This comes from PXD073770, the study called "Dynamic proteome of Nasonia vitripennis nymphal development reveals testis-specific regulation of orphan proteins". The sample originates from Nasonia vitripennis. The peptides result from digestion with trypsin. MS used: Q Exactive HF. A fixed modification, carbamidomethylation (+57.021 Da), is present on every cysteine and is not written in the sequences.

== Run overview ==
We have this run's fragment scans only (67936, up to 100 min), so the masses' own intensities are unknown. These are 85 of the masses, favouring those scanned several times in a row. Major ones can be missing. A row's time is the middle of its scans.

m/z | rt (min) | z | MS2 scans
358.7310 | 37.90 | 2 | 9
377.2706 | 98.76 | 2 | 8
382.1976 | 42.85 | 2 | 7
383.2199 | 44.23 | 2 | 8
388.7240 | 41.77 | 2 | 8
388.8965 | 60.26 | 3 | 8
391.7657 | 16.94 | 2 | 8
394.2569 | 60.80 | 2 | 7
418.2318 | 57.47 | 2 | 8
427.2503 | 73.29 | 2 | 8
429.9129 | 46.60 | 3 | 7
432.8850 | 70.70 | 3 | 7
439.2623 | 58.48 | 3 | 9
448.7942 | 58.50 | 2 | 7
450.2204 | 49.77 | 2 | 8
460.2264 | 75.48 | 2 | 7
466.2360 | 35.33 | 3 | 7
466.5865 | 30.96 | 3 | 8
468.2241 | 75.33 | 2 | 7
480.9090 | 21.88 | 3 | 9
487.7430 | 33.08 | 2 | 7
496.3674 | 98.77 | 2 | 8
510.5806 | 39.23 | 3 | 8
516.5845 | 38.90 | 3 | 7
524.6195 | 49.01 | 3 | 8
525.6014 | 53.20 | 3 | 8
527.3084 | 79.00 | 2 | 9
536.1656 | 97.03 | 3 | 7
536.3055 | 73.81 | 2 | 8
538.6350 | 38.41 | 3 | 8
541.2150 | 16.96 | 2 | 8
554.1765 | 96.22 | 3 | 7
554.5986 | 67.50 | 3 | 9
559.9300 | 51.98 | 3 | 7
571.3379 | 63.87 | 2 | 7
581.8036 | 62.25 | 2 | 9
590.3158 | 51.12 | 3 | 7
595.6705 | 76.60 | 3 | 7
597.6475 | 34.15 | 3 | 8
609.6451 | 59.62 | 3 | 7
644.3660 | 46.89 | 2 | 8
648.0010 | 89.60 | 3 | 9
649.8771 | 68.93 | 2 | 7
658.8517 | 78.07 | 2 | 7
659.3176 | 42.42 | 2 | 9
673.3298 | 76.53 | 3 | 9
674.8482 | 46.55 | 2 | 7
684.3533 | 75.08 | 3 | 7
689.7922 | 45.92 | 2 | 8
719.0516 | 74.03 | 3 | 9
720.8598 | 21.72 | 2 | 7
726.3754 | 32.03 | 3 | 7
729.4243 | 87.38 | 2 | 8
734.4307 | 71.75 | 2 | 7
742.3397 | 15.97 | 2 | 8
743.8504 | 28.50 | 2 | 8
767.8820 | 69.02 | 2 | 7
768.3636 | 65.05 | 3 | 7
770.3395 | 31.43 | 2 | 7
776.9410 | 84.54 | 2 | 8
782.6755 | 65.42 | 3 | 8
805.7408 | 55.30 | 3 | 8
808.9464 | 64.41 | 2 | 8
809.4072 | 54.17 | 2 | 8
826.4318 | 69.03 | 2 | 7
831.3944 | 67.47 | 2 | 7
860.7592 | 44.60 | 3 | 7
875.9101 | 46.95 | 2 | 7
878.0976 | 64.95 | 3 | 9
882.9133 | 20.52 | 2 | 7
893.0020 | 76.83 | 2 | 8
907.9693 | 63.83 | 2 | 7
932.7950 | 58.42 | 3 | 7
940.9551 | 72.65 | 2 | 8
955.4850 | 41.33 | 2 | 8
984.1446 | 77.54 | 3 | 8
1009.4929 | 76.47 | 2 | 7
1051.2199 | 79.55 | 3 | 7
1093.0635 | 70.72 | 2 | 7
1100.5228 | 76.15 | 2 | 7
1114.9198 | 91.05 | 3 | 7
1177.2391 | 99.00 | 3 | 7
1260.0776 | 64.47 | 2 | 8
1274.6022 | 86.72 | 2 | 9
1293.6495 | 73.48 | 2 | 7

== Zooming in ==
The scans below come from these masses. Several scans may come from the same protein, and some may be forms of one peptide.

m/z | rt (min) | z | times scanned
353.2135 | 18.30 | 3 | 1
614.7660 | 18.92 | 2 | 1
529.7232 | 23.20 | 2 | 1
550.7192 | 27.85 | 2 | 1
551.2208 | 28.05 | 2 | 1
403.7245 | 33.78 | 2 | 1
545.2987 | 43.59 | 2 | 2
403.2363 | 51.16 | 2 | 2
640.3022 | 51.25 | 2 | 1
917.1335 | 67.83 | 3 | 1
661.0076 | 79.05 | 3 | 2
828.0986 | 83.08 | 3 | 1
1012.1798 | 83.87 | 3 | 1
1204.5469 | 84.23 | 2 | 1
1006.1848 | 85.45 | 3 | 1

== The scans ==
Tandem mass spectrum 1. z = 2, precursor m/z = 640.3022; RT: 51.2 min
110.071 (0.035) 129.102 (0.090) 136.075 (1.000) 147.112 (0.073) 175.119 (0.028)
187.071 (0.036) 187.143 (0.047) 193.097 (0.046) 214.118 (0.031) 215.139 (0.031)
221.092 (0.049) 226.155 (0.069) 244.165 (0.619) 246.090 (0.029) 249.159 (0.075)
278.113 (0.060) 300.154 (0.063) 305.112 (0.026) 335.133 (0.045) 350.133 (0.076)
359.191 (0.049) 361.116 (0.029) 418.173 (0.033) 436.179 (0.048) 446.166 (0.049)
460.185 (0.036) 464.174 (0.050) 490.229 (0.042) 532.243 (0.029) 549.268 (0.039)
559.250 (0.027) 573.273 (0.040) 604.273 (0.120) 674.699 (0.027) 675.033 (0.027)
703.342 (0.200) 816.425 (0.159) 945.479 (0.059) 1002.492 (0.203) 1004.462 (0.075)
What each peak is:
m/z 129.102: y1-H2O
m/z 136.075: imm(Y)
m/z 147.112: y1
m/z 187.071: int(GE)
m/z 193.097: int(GY-CO)
m/z 214.118: int(VN)
m/z 221.092: int(GY)
m/z 226.155: y2-H2O
m/z 244.165: y2
m/z 246.090: int(NM)
m/z 278.113: b3
m/z 300.154: int(GEI)
m/z 335.133: b4
m/z 350.133: int(YGE)
m/z 359.191: y3
m/z 361.116: int(NMD)
m/z 436.179: a5
m/z 446.166: b5-H2O
m/z 460.185: int(VNMD)
m/z 464.174: b5
m/z 490.229: y4
m/z 559.250: b6-H2O
m/z 604.273: y5
m/z 703.342: y6
m/z 816.425: y7
m/z 1002.492: y9
Possible peptides: {"GGYGEIVNMDPK": "very strong, 99%"}
Protein: alanine transaminase (A0A7M7GC84)

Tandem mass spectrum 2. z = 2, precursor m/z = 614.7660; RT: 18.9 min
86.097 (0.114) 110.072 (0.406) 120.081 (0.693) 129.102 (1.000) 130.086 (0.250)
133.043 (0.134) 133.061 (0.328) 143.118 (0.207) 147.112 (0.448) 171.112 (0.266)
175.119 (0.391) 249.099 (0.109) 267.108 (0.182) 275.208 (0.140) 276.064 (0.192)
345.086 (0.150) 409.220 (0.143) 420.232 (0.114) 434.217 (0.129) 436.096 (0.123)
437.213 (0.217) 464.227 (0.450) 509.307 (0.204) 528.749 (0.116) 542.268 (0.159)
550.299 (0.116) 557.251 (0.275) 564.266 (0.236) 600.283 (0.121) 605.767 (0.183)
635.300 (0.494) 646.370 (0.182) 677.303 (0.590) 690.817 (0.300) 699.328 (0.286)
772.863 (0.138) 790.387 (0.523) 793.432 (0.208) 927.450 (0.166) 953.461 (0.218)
What each peak is:
m/z 110.072: imm(H)
m/z 120.081: imm(F)
m/z 129.102: y1-H2O
m/z 130.086: y1-NH3
m/z 133.043: imm(C(cam))
m/z 147.112: y1
m/z 275.208: y2
m/z 276.064: b2
m/z 436.096: b3
m/z 509.307: y4
m/z 557.251: y8 2+
m/z 646.370: y5
m/z 793.432: y6
m/z 953.461: y7
Possible peptides: {"DCCFHSFKK": "very strong, 99%"}
Protein: alanine transaminase (A0A7M7GC84)
Further peaks fit a co-eluting peptide: VAEHINEMQR, charge 2, m/z 613.80; its peaks: b2 171.112, y1 175.119, y3 434.217, b4 437.213, b5 550.299, y5 677.303, y6 790.387, y7 927.450

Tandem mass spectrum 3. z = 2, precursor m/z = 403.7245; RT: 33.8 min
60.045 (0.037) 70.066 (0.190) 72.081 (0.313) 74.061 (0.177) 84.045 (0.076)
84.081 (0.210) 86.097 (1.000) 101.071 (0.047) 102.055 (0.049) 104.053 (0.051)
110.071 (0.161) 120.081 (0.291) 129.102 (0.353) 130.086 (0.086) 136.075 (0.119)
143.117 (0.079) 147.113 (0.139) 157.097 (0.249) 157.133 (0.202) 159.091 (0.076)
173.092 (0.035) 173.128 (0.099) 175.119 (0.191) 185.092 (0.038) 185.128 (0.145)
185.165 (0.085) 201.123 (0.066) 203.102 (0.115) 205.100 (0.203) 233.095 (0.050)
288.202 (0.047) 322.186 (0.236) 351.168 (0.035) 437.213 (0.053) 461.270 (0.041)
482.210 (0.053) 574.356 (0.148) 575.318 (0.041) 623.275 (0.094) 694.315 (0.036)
What each peak is:
m/z 60.045: imm(S)
m/z 74.061: a1
m/z 84.081: imm(K-NH3)
m/z 86.097: imm(L/I)
m/z 104.053: imm(M)
m/z 129.102: y1-H2O
m/z 130.086: y1-NH3
m/z 147.113: y1
m/z 205.100: a2
m/z 233.095: b2
m/z 461.270: y4
m/z 574.356: y5
Possible peptides: {"TMLNSLK": "moderate, 65%", "anything else": "very weak, 35%"}
Protein: alanine transaminase (A0A7M7GC84), if the peptide is right

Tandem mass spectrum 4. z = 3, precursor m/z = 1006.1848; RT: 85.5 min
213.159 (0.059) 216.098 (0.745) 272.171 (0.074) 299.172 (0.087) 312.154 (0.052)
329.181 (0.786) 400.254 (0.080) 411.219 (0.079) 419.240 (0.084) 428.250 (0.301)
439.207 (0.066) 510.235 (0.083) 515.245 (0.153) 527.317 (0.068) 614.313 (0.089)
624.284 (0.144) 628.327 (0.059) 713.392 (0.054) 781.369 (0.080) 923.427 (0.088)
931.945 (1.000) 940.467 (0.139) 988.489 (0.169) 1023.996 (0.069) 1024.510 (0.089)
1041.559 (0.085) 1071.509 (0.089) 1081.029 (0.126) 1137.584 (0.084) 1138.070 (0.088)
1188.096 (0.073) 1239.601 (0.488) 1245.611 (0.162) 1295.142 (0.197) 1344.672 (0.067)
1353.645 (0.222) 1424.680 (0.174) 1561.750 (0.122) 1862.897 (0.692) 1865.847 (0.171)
What each peak is:
m/z 213.159: int(LV)
m/z 216.098: b2
m/z 272.171: y2
m/z 299.172: int(LNA)
m/z 312.154: b3-NH3
m/z 329.181: b3
m/z 400.254: a4
m/z 411.219: b4-NH3
m/z 419.240: y3
m/z 428.250: b4
m/z 439.207: int(PGFH)
m/z 527.317: b5
m/z 624.284: int(PGFHAN)
m/z 781.369: y14 2+
m/z 931.945: y17 2+
m/z 940.467: y8
m/z 988.489: y18 2+
m/z 1023.996: y19 2+
m/z 1041.559: b10
m/z 1071.509: y9
m/z 1081.029: y20 2+
m/z 1188.096: y22 2+
m/z 1239.601: y11
m/z 1245.611: y23 2+
m/z 1295.142: y24 2+
m/z 1344.672: y25 2+
m/z 1353.645: y12
m/z 1424.680: y13
m/z 1561.750: y14
m/z 1862.897: y17
Possible peptides: {"SQLVVDTLNAIPGFHANPAMGAMYVFPR": "strong, 90%"}
Protein: alanine transaminase (A0A7M7GC84)

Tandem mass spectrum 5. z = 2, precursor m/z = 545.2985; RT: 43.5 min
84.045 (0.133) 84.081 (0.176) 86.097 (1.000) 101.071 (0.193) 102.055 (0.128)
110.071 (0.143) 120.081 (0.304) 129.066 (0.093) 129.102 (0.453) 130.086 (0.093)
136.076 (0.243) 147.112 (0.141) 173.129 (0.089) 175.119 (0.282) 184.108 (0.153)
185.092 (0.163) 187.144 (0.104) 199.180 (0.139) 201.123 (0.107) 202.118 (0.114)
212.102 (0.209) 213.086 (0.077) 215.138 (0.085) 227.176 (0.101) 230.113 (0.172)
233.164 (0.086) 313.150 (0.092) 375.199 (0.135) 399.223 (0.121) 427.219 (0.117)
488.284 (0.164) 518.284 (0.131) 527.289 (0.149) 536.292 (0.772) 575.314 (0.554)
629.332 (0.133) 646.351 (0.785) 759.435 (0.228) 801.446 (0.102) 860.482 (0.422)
What each peak is:
m/z 84.045: imm(E-H2O)
m/z 86.097: imm(L/I)
m/z 101.071: a1
m/z 102.055: imm(E)
m/z 173.129: int(SL-CO)
m/z 175.119: y1
m/z 187.144: int(TL-CO)
m/z 201.123: int(SL)
m/z 202.118: a2
m/z 212.102: b2-H2O
m/z 213.086: b2-NH3
m/z 215.138: int(TL)
m/z 230.113: b2
m/z 313.150: b3-H2O
m/z 375.199: y3
m/z 427.219: b4-NH3
m/z 488.284: y4
m/z 536.292: p-H2O 2+
m/z 575.314: y5
m/z 646.351: y6
m/z 759.435: y7
m/z 860.482: y8
Possible peptides: {"QTTLASLAER": "very strong, 99%"}
Protein: alanine transaminase (A0A7M7GC84)

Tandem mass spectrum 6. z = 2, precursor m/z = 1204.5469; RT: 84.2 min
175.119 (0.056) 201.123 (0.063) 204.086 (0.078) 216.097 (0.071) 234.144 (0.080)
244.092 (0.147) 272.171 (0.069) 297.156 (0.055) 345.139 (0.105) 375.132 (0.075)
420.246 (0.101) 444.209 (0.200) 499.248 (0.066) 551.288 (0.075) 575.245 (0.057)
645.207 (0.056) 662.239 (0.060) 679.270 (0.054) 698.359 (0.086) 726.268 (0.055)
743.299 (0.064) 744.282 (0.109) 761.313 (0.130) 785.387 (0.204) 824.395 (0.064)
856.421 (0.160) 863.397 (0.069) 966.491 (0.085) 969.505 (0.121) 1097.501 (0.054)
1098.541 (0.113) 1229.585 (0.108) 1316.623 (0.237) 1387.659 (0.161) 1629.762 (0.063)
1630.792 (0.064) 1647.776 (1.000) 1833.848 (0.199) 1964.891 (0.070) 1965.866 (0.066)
What each peak is:
m/z 201.123: b2
m/z 216.097: int(TN)
m/z 234.144: y2
m/z 244.092: int(NE)
m/z 297.156: b3-H2O
m/z 345.139: int(TNE)
m/z 375.132: int(NEM)
m/z 420.246: y4
m/z 444.209: b4
m/z 551.288: y5
m/z 575.245: b5
m/z 698.359: y6
m/z 743.299: b7-H2O
m/z 744.282: b7-NH3
m/z 761.313: b7
m/z 785.387: y7
m/z 824.395: y15 2+
m/z 856.421: y8
m/z 969.505: y9
m/z 1098.541: y10
m/z 1229.585: y11
m/z 1316.623: y12
m/z 1387.659: y13
m/z 1629.762: y15-H2O
m/z 1647.776: y15
m/z 1833.848: y17
m/z 1964.891: y18
Possible peptides: {"VTNEMGEPYASMELASFMSVSK": "very strong, 99%"}
Protein: alanine transaminase (A0A7M7GC84)

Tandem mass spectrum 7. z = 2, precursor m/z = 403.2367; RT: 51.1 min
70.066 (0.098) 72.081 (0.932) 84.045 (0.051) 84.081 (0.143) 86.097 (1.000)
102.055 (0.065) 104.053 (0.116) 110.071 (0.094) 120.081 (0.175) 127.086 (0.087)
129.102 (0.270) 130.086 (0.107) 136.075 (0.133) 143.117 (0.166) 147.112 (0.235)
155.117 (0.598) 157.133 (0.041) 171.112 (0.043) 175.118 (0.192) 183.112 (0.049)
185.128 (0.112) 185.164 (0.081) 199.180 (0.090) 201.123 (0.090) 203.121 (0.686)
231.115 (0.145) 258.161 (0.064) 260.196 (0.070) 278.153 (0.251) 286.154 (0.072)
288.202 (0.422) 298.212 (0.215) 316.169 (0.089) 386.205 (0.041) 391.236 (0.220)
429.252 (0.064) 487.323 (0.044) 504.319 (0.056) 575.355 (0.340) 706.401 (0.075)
What each peak is:
m/z 72.081: imm(V)
m/z 84.081: imm(K-NH3)
m/z 86.097: imm(L/I)
m/z 104.053: imm(M)
m/z 129.102: y1-H2O
m/z 130.086: y1-NH3
m/z 147.112: y1
m/z 157.133: int(AI-CO)
m/z 185.128: int(AI)
m/z 203.121: a2
m/z 231.115: b2
m/z 278.153: y2
m/z 298.212: int(AIL)
m/z 316.169: int(MAI)
m/z 391.236: y3
m/z 429.252: int(MAIL)
m/z 504.319: y4
m/z 575.355: y5
m/z 706.401: y6
Possible peptides: {"VMAILMK": "very strong, 99%"}
Protein: alanine transaminase (A0A7M7GC84)

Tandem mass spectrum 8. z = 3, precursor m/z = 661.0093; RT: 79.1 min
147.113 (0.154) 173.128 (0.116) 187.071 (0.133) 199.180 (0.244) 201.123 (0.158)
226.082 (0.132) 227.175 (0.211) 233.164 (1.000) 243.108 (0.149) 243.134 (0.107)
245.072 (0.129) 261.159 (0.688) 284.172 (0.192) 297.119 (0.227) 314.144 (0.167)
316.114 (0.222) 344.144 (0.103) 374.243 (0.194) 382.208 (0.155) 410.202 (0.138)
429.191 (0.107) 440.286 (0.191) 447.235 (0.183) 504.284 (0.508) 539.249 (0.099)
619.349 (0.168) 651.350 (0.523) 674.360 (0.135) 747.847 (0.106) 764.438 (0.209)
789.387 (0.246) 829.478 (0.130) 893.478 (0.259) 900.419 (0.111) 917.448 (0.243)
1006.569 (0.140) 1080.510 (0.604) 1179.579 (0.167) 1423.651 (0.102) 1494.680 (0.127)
What each peak is:
m/z 147.113: y1
m/z 187.071: int(AD)
m/z 199.180: int(LL-CO)
m/z 227.175: int(LL)
m/z 233.164: a2
m/z 261.159: b2
m/z 284.172: y2
m/z 316.114: int(ADE)
m/z 344.144: int(DEV)
m/z 374.243: b3
m/z 447.235: y3
m/z 674.360: y5
m/z 747.847: y12 2+
m/z 789.387: y6
m/z 900.419: y7-NH3
m/z 917.448: y7
m/z 1080.510: y8
m/z 1179.579: y9
m/z 1423.651: y11
m/z 1494.680: y12
Possible peptides: {"LFLLADEVYQDNIYHK": "very strong, 99%"}
Protein: alanine transaminase (A0A7M7GC84)

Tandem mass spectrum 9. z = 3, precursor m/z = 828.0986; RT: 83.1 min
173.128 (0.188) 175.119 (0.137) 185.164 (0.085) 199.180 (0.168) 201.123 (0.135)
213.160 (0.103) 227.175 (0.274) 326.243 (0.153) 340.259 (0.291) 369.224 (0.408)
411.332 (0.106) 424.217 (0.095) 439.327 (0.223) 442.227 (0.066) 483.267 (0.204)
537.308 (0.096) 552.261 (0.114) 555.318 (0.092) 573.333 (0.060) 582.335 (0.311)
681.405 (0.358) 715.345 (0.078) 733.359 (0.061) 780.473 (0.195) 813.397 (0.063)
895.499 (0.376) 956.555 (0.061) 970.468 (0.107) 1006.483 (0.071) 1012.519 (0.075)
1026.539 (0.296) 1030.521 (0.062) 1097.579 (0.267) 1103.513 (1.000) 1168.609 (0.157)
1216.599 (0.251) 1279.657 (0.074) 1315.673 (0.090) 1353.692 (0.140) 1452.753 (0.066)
What each peak is:
m/z 173.128: a2
m/z 175.119: y1
m/z 201.123: b2
m/z 369.224: y3
m/z 442.227: b5-H2O
m/z 483.267: y4
m/z 555.318: b6-H2O
m/z 582.335: y5
m/z 681.405: y6
m/z 715.345: b7-H2O
m/z 733.359: b7
m/z 780.473: y7
m/z 895.499: y8
m/z 1012.519: b10-H2O
m/z 1026.539: y9
m/z 1030.521: b10
m/z 1097.579: y10
m/z 1168.609: y11
m/z 1279.657: y12-NH3
m/z 1353.692: y13
m/z 1452.753: y14
Possible peptides: {"SISATLCPTVVGQAAMDVVVNPPR": "very strong, 99%"}
Protein: alanine transaminase (A0A7M7GC84)

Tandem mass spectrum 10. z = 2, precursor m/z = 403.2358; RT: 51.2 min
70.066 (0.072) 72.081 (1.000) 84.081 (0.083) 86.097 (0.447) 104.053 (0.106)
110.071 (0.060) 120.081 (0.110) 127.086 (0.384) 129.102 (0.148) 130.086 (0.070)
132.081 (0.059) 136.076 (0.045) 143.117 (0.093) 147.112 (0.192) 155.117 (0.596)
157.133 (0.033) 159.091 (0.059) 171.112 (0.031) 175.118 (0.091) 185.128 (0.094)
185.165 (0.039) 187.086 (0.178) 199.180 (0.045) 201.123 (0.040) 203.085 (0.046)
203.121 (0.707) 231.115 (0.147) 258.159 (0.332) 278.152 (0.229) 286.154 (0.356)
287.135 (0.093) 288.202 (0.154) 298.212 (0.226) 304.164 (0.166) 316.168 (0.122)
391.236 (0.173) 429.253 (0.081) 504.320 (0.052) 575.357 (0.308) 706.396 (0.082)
Same precursor as scan 7 and at about the same time. Shared peaks include scan 7's b2, y1, y2, y3, y4, y5 and y6.
What each peak is:
m/z 72.081: imm(V)
m/z 84.081: imm(K-NH3)
m/z 86.097: imm(L/I)
m/z 104.053: imm(M)
m/z 129.102: y1-H2O
m/z 130.086: y1-NH3
m/z 147.112: y1
m/z 157.133: int(AI-CO)
m/z 185.128: int(AI)
m/z 203.085: int(MA)
m/z 203.121: a2
m/z 231.115: b2
m/z 278.152: y2
m/z 298.212: int(AIL)
m/z 316.168: int(MAI)
m/z 391.236: y3
m/z 429.253: int(MAIL)
m/z 504.320: y4
m/z 575.357: y5
m/z 706.396: y6
Possible peptides: {"VMAILMK": "very strong, 99%"}
Protein: alanine transaminase (A0A7M7GC84)

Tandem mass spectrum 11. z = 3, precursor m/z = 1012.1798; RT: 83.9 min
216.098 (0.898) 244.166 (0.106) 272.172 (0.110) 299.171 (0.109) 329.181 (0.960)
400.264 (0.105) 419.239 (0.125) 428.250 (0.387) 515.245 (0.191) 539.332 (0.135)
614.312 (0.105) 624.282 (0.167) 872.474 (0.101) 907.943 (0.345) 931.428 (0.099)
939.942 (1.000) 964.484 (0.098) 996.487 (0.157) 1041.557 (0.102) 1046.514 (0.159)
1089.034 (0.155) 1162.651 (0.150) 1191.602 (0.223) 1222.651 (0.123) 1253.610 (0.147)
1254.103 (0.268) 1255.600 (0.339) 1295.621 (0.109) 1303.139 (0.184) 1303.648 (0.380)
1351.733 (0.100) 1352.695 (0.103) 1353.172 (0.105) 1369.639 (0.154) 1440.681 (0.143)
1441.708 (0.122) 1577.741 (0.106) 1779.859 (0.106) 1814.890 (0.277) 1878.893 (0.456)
What each peak is:
m/z 216.098: b2
m/z 272.172: y2
m/z 299.171: int(LNA)
m/z 329.181: b3
m/z 419.239: y3
m/z 428.250: b4
m/z 907.943: y17-CH4SO 2+
m/z 931.428: y17-NH3 2+
m/z 939.942: y17 2+
m/z 964.484: y18-CH4SO 2+
m/z 996.487: y18 2+
m/z 1041.557: b10
m/z 1089.034: y20 2+
m/z 1191.602: y11-CH4SO
m/z 1253.610: y23 2+
m/z 1254.103: y23 2+ M+1
m/z 1255.600: y11
m/z 1303.139: y24 2+
m/z 1303.648: y24 2+ M+1
m/z 1369.639: y12
m/z 1440.681: y13
m/z 1577.741: y14
m/z 1814.890: y17-CH4SO
m/z 1878.893: y17
Possible peptides: {"SQLVVDTLNAIPGFHANPAM(ox)GAMYVFPR via the M+2 peak": "weak, 50%", "SQLVVDTLNAIPGFHANPAMGAM(ox)YVFPR via the M+2 peak": "weak, 40%"}
Too few site-determining ions to place the modification firmly.
Protein: alanine transaminase (A0A7M7GC84)

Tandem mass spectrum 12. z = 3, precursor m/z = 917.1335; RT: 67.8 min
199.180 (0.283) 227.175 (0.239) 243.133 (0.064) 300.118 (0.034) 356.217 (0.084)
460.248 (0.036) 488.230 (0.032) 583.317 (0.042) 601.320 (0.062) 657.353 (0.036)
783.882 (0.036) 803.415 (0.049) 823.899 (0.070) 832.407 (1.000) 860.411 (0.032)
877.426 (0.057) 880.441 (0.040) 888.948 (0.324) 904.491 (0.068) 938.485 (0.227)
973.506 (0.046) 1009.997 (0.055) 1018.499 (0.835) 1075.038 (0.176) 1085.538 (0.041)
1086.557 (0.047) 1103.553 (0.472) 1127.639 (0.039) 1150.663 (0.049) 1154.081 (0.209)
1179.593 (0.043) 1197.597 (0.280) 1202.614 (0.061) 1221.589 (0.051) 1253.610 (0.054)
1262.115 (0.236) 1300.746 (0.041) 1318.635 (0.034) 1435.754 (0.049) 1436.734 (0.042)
What each peak is:
m/z 199.180: a2
m/z 227.175: b2
m/z 243.133: int(LE)
m/z 356.217: b3
m/z 601.320: b6
m/z 783.882: y14 2+
m/z 823.899: y15-NH3 2+
m/z 832.407: y15 2+
m/z 860.411: y7-NH3
m/z 877.426: y7
m/z 880.441: y16-NH3 2+
m/z 888.948: y16 2+
m/z 938.485: y17 2+
m/z 973.506: b9
m/z 1009.997: y18-NH3 2+
m/z 1018.499: y18 2+
m/z 1075.038: y19 2+
m/z 1103.553: y20 2+
m/z 1154.081: y21 2+
m/z 1197.597: y22 2+
m/z 1253.610: y23-NH3 2+
m/z 1262.115: y23 2+
Possible peptides: {"LLESTGICVIPGSGFGQRPGTYHFR": "very strong, 99%"}
Protein: alanine transaminase (A0A7M7GC84)

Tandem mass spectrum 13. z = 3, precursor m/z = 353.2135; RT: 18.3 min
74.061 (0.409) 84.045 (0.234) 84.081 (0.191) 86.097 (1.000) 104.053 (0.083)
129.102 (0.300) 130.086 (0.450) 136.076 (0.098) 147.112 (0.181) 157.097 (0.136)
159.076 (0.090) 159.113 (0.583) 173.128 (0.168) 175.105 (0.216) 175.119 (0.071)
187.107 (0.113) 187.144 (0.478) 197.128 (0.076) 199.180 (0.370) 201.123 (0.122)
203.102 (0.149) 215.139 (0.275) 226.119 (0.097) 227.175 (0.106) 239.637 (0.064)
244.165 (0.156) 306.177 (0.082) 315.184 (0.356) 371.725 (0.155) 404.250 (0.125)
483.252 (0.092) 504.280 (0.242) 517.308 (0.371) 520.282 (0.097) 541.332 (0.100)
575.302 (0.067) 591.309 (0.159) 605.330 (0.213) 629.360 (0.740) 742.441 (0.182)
What each peak is:
m/z 74.061: y1 2+
m/z 84.045: imm(E-H2O)
m/z 84.081: imm(K-NH3)
m/z 86.097: imm(L/I)
m/z 129.102: y1-H2O
m/z 130.086: y1-NH3
m/z 147.112: y1
m/z 175.105: a2
m/z 187.144: int(TI-CO)
m/z 197.128: int(TI-H2O)
m/z 199.180: int(IL-CO)
m/z 203.102: b2
m/z 215.139: int(TI)
m/z 226.119: int(PQ)
m/z 227.175: int(IL)
m/z 306.177: y5-H2O 2+
m/z 315.184: y5 2+
m/z 371.725: y6 2+
m/z 404.250: y3
m/z 483.252: int(PQKE)
m/z 629.360: y5
m/z 742.441: y6
Possible peptides: {"TTILPQKEK": "very strong, 99%"}
Protein: alanine transaminase (A0A7M7GC84)

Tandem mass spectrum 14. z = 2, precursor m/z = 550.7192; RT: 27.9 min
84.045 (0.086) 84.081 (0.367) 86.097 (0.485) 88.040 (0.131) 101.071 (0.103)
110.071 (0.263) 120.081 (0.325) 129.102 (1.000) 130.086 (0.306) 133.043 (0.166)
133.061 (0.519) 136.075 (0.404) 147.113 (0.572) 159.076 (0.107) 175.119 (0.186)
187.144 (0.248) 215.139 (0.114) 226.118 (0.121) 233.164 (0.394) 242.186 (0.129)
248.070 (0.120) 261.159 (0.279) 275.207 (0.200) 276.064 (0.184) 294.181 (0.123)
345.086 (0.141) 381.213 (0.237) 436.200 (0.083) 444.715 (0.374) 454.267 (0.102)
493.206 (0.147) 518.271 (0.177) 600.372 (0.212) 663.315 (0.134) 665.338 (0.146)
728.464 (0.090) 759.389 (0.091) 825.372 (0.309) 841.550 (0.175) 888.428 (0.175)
Compared with scan 2, the neutral mass is about 128.09 Da lighter. Recurring here: scan 2's b2 and y1. Shifted by that mass, divided by the ion's charge: that scan's y4 to 381.213 (y3 here), y5 to 518.271 (y4 here), y6 to 665.338 (y5 here), y7 to 825.372 (y6 here), y8 2+ to 493.206 (y7 2+ here).
What each peak is:
m/z 84.081: imm(K-NH3)
m/z 88.040: a1
m/z 110.071: imm(H)
m/z 120.081: imm(F)
m/z 129.102: y1-H2O
m/z 130.086: y1-NH3
m/z 133.043: imm(C(cam))
m/z 147.113: y1
m/z 248.070: a2
m/z 276.064: b2
m/z 294.181: y2
m/z 381.213: y3
m/z 493.206: y7 2+
m/z 518.271: y4
m/z 665.338: y5
m/z 825.372: y6
Possible peptides: {"DCCFHSFK": "very strong, 99%"}
Protein: alanine transaminase (A0A7M7GC84)

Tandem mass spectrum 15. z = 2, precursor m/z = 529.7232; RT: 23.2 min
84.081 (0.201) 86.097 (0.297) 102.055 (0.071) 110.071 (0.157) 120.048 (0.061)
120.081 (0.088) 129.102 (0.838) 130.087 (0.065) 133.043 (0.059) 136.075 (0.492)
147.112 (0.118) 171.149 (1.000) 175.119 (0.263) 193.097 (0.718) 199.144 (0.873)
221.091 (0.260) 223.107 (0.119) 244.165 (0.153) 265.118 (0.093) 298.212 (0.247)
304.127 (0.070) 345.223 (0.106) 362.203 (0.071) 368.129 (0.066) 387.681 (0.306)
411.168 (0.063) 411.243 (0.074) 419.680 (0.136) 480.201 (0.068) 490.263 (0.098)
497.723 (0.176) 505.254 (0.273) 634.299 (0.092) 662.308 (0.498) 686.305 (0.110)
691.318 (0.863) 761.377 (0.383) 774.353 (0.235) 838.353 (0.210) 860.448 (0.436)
What each peak is:
m/z 86.097: imm(L/I)
m/z 102.055: imm(E)
m/z 133.043: imm(C(cam))
m/z 136.075: imm(Y)
m/z 175.119: y1
m/z 193.097: a2
m/z 221.091: b2
m/z 304.127: b3-CH4SO
m/z 345.223: y3
m/z 368.129: b3
m/z 387.681: y7-CH4SO 2+
m/z 411.168: y7-NH3 2+
m/z 419.680: y7 2+
m/z 497.723: p-CH4SO 2+
m/z 505.254: y4
m/z 634.299: y5
m/z 691.318: y6
m/z 774.353: y7-CH4SO
m/z 838.353: y7
Possible peptides: {"GYM(ox)GECGLR": "very strong, 99%"}
Protein: alanine transaminase (A0A7M7GC84)
Further peaks fit a co-eluting peptide: VVVVGDQSAGK, charge 2, m/z 529.80; its peaks: y1 147.112, b2 199.144, b3 298.212, y4 362.203, y5 490.263, y7 662.308, y8 761.377, y9 860.448

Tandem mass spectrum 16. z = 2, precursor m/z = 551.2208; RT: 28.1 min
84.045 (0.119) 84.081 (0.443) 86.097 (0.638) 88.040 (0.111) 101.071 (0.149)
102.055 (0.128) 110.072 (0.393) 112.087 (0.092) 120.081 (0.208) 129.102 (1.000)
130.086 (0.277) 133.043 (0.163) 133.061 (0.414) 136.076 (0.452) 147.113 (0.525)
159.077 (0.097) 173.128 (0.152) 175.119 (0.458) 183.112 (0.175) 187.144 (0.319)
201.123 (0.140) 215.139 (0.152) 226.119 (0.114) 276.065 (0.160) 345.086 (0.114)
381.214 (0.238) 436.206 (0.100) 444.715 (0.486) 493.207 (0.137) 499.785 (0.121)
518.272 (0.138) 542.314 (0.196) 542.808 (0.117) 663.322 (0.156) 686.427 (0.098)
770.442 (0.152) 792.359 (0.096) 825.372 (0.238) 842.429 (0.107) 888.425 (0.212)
What each peak is:
m/z 84.081: imm(K-NH3)
m/z 88.040: a1
m/z 110.072: imm(H)
m/z 120.081: imm(F)
m/z 129.102: y1-H2O
m/z 130.086: y1-NH3
m/z 133.043: imm(C(cam))
m/z 147.113: y1
m/z 276.065: b2
m/z 381.214: y3
m/z 493.207: y7 2+
m/z 518.272: y4
m/z 825.372: y6
Possible peptides: {"DCCFHSFK via the M+1 peak": "very strong, 99%"}
Protein: alanine transaminase (A0A7M7GC84)

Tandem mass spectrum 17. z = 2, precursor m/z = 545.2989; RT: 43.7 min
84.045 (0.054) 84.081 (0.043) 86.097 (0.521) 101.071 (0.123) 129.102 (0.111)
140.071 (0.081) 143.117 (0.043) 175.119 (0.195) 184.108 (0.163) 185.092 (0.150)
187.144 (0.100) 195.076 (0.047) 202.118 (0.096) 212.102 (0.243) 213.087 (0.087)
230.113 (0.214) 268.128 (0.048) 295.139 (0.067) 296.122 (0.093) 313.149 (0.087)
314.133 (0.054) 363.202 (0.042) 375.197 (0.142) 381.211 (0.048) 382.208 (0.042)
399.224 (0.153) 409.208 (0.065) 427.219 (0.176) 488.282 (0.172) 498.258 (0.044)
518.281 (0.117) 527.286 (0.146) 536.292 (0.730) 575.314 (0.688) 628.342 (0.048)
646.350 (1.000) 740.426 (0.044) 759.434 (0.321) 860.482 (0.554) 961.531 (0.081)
Same precursor as scan 5 and at about the same time. The peaks in common include that scan's b2, y1, y3, y4, y5, y6, y7 and y8.
What each peak is:
m/z 84.045: imm(E-H2O)
m/z 86.097: imm(L/I)
m/z 101.071: a1
m/z 175.119: y1
m/z 202.118: a2
m/z 212.102: b2-H2O
m/z 213.087: b2-NH3
m/z 230.113: b2
m/z 313.149: b3-H2O
m/z 314.133: b3-NH3
m/z 375.197: y3
m/z 427.219: b4-NH3
m/z 488.282: y4
m/z 498.258: b5-NH3
m/z 536.292: p-H2O 2+
m/z 575.314: y5
m/z 628.342: y6-H2O
m/z 646.350: y6
m/z 759.434: y7
m/z 860.482: y8
m/z 961.531: y9
Possible peptides: {"QTTLASLAER": "very strong, 99%"}
Protein: alanine transaminase (A0A7M7GC84)

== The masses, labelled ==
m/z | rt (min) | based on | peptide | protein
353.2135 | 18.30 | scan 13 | TTILPQKEK | alanine transaminase (A0A7M7GC84)
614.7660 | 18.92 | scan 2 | DCCFHSFKK | alanine transaminase (A0A7M7GC84)
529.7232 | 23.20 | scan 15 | GYM(ox)GECGLR | alanine transaminase (A0A7M7GC84)
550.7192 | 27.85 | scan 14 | DCCFHSFK | alanine transaminase (A0A7M7GC84)
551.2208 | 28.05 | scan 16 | DCCFHSFK via the M+1 peak | alanine transaminase (A0A7M7GC84)
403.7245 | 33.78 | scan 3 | TMLNSLK (uncertain) | alanine transaminase (A0A7M7GC84), if the peptide is right
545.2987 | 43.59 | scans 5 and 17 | QTTLASLAER | alanine transaminase (A0A7M7GC84)
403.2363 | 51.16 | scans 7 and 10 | VMAILMK | alanine transaminase (A0A7M7GC84)
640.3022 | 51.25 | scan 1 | GGYGEIVNMDPK | alanine transaminase (A0A7M7GC84)
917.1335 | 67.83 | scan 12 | LLESTGICVIPGSGFGQRPGTYHFR | alanine transaminase (A0A7M7GC84)
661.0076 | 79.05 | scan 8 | LFLLADEVYQDNIYHK | alanine transaminase (A0A7M7GC84)
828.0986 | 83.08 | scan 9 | SISATLCPTVVGQAAMDVVVNPPR | alanine transaminase (A0A7M7GC84)
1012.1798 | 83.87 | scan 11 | SQLVVDTLNAIPGFHANPAM(ox)GAMYVFPR via the M+2 peak (site uncertain) | alanine transaminase (A0A7M7GC84)
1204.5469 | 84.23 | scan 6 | VTNEMGEPYASMELASFMSVSK | alanine transaminase (A0A7M7GC84)
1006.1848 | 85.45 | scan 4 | SQLVVDTLNAIPGFHANPAMGAMYVFPR | alanine transaminase (A0A7M7GC84)

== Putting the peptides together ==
- Scans 1, 2, 4, 5, 6, 7, 8, 9, 10, 11, 12, 13, 14, 15, 16 and 17: 12 peptides of alanine transaminase (A0A7M7GC84). These scans cover residues 327-425, 439-476 and 502-535 of its 555 residues. Scan 3 may belong here too.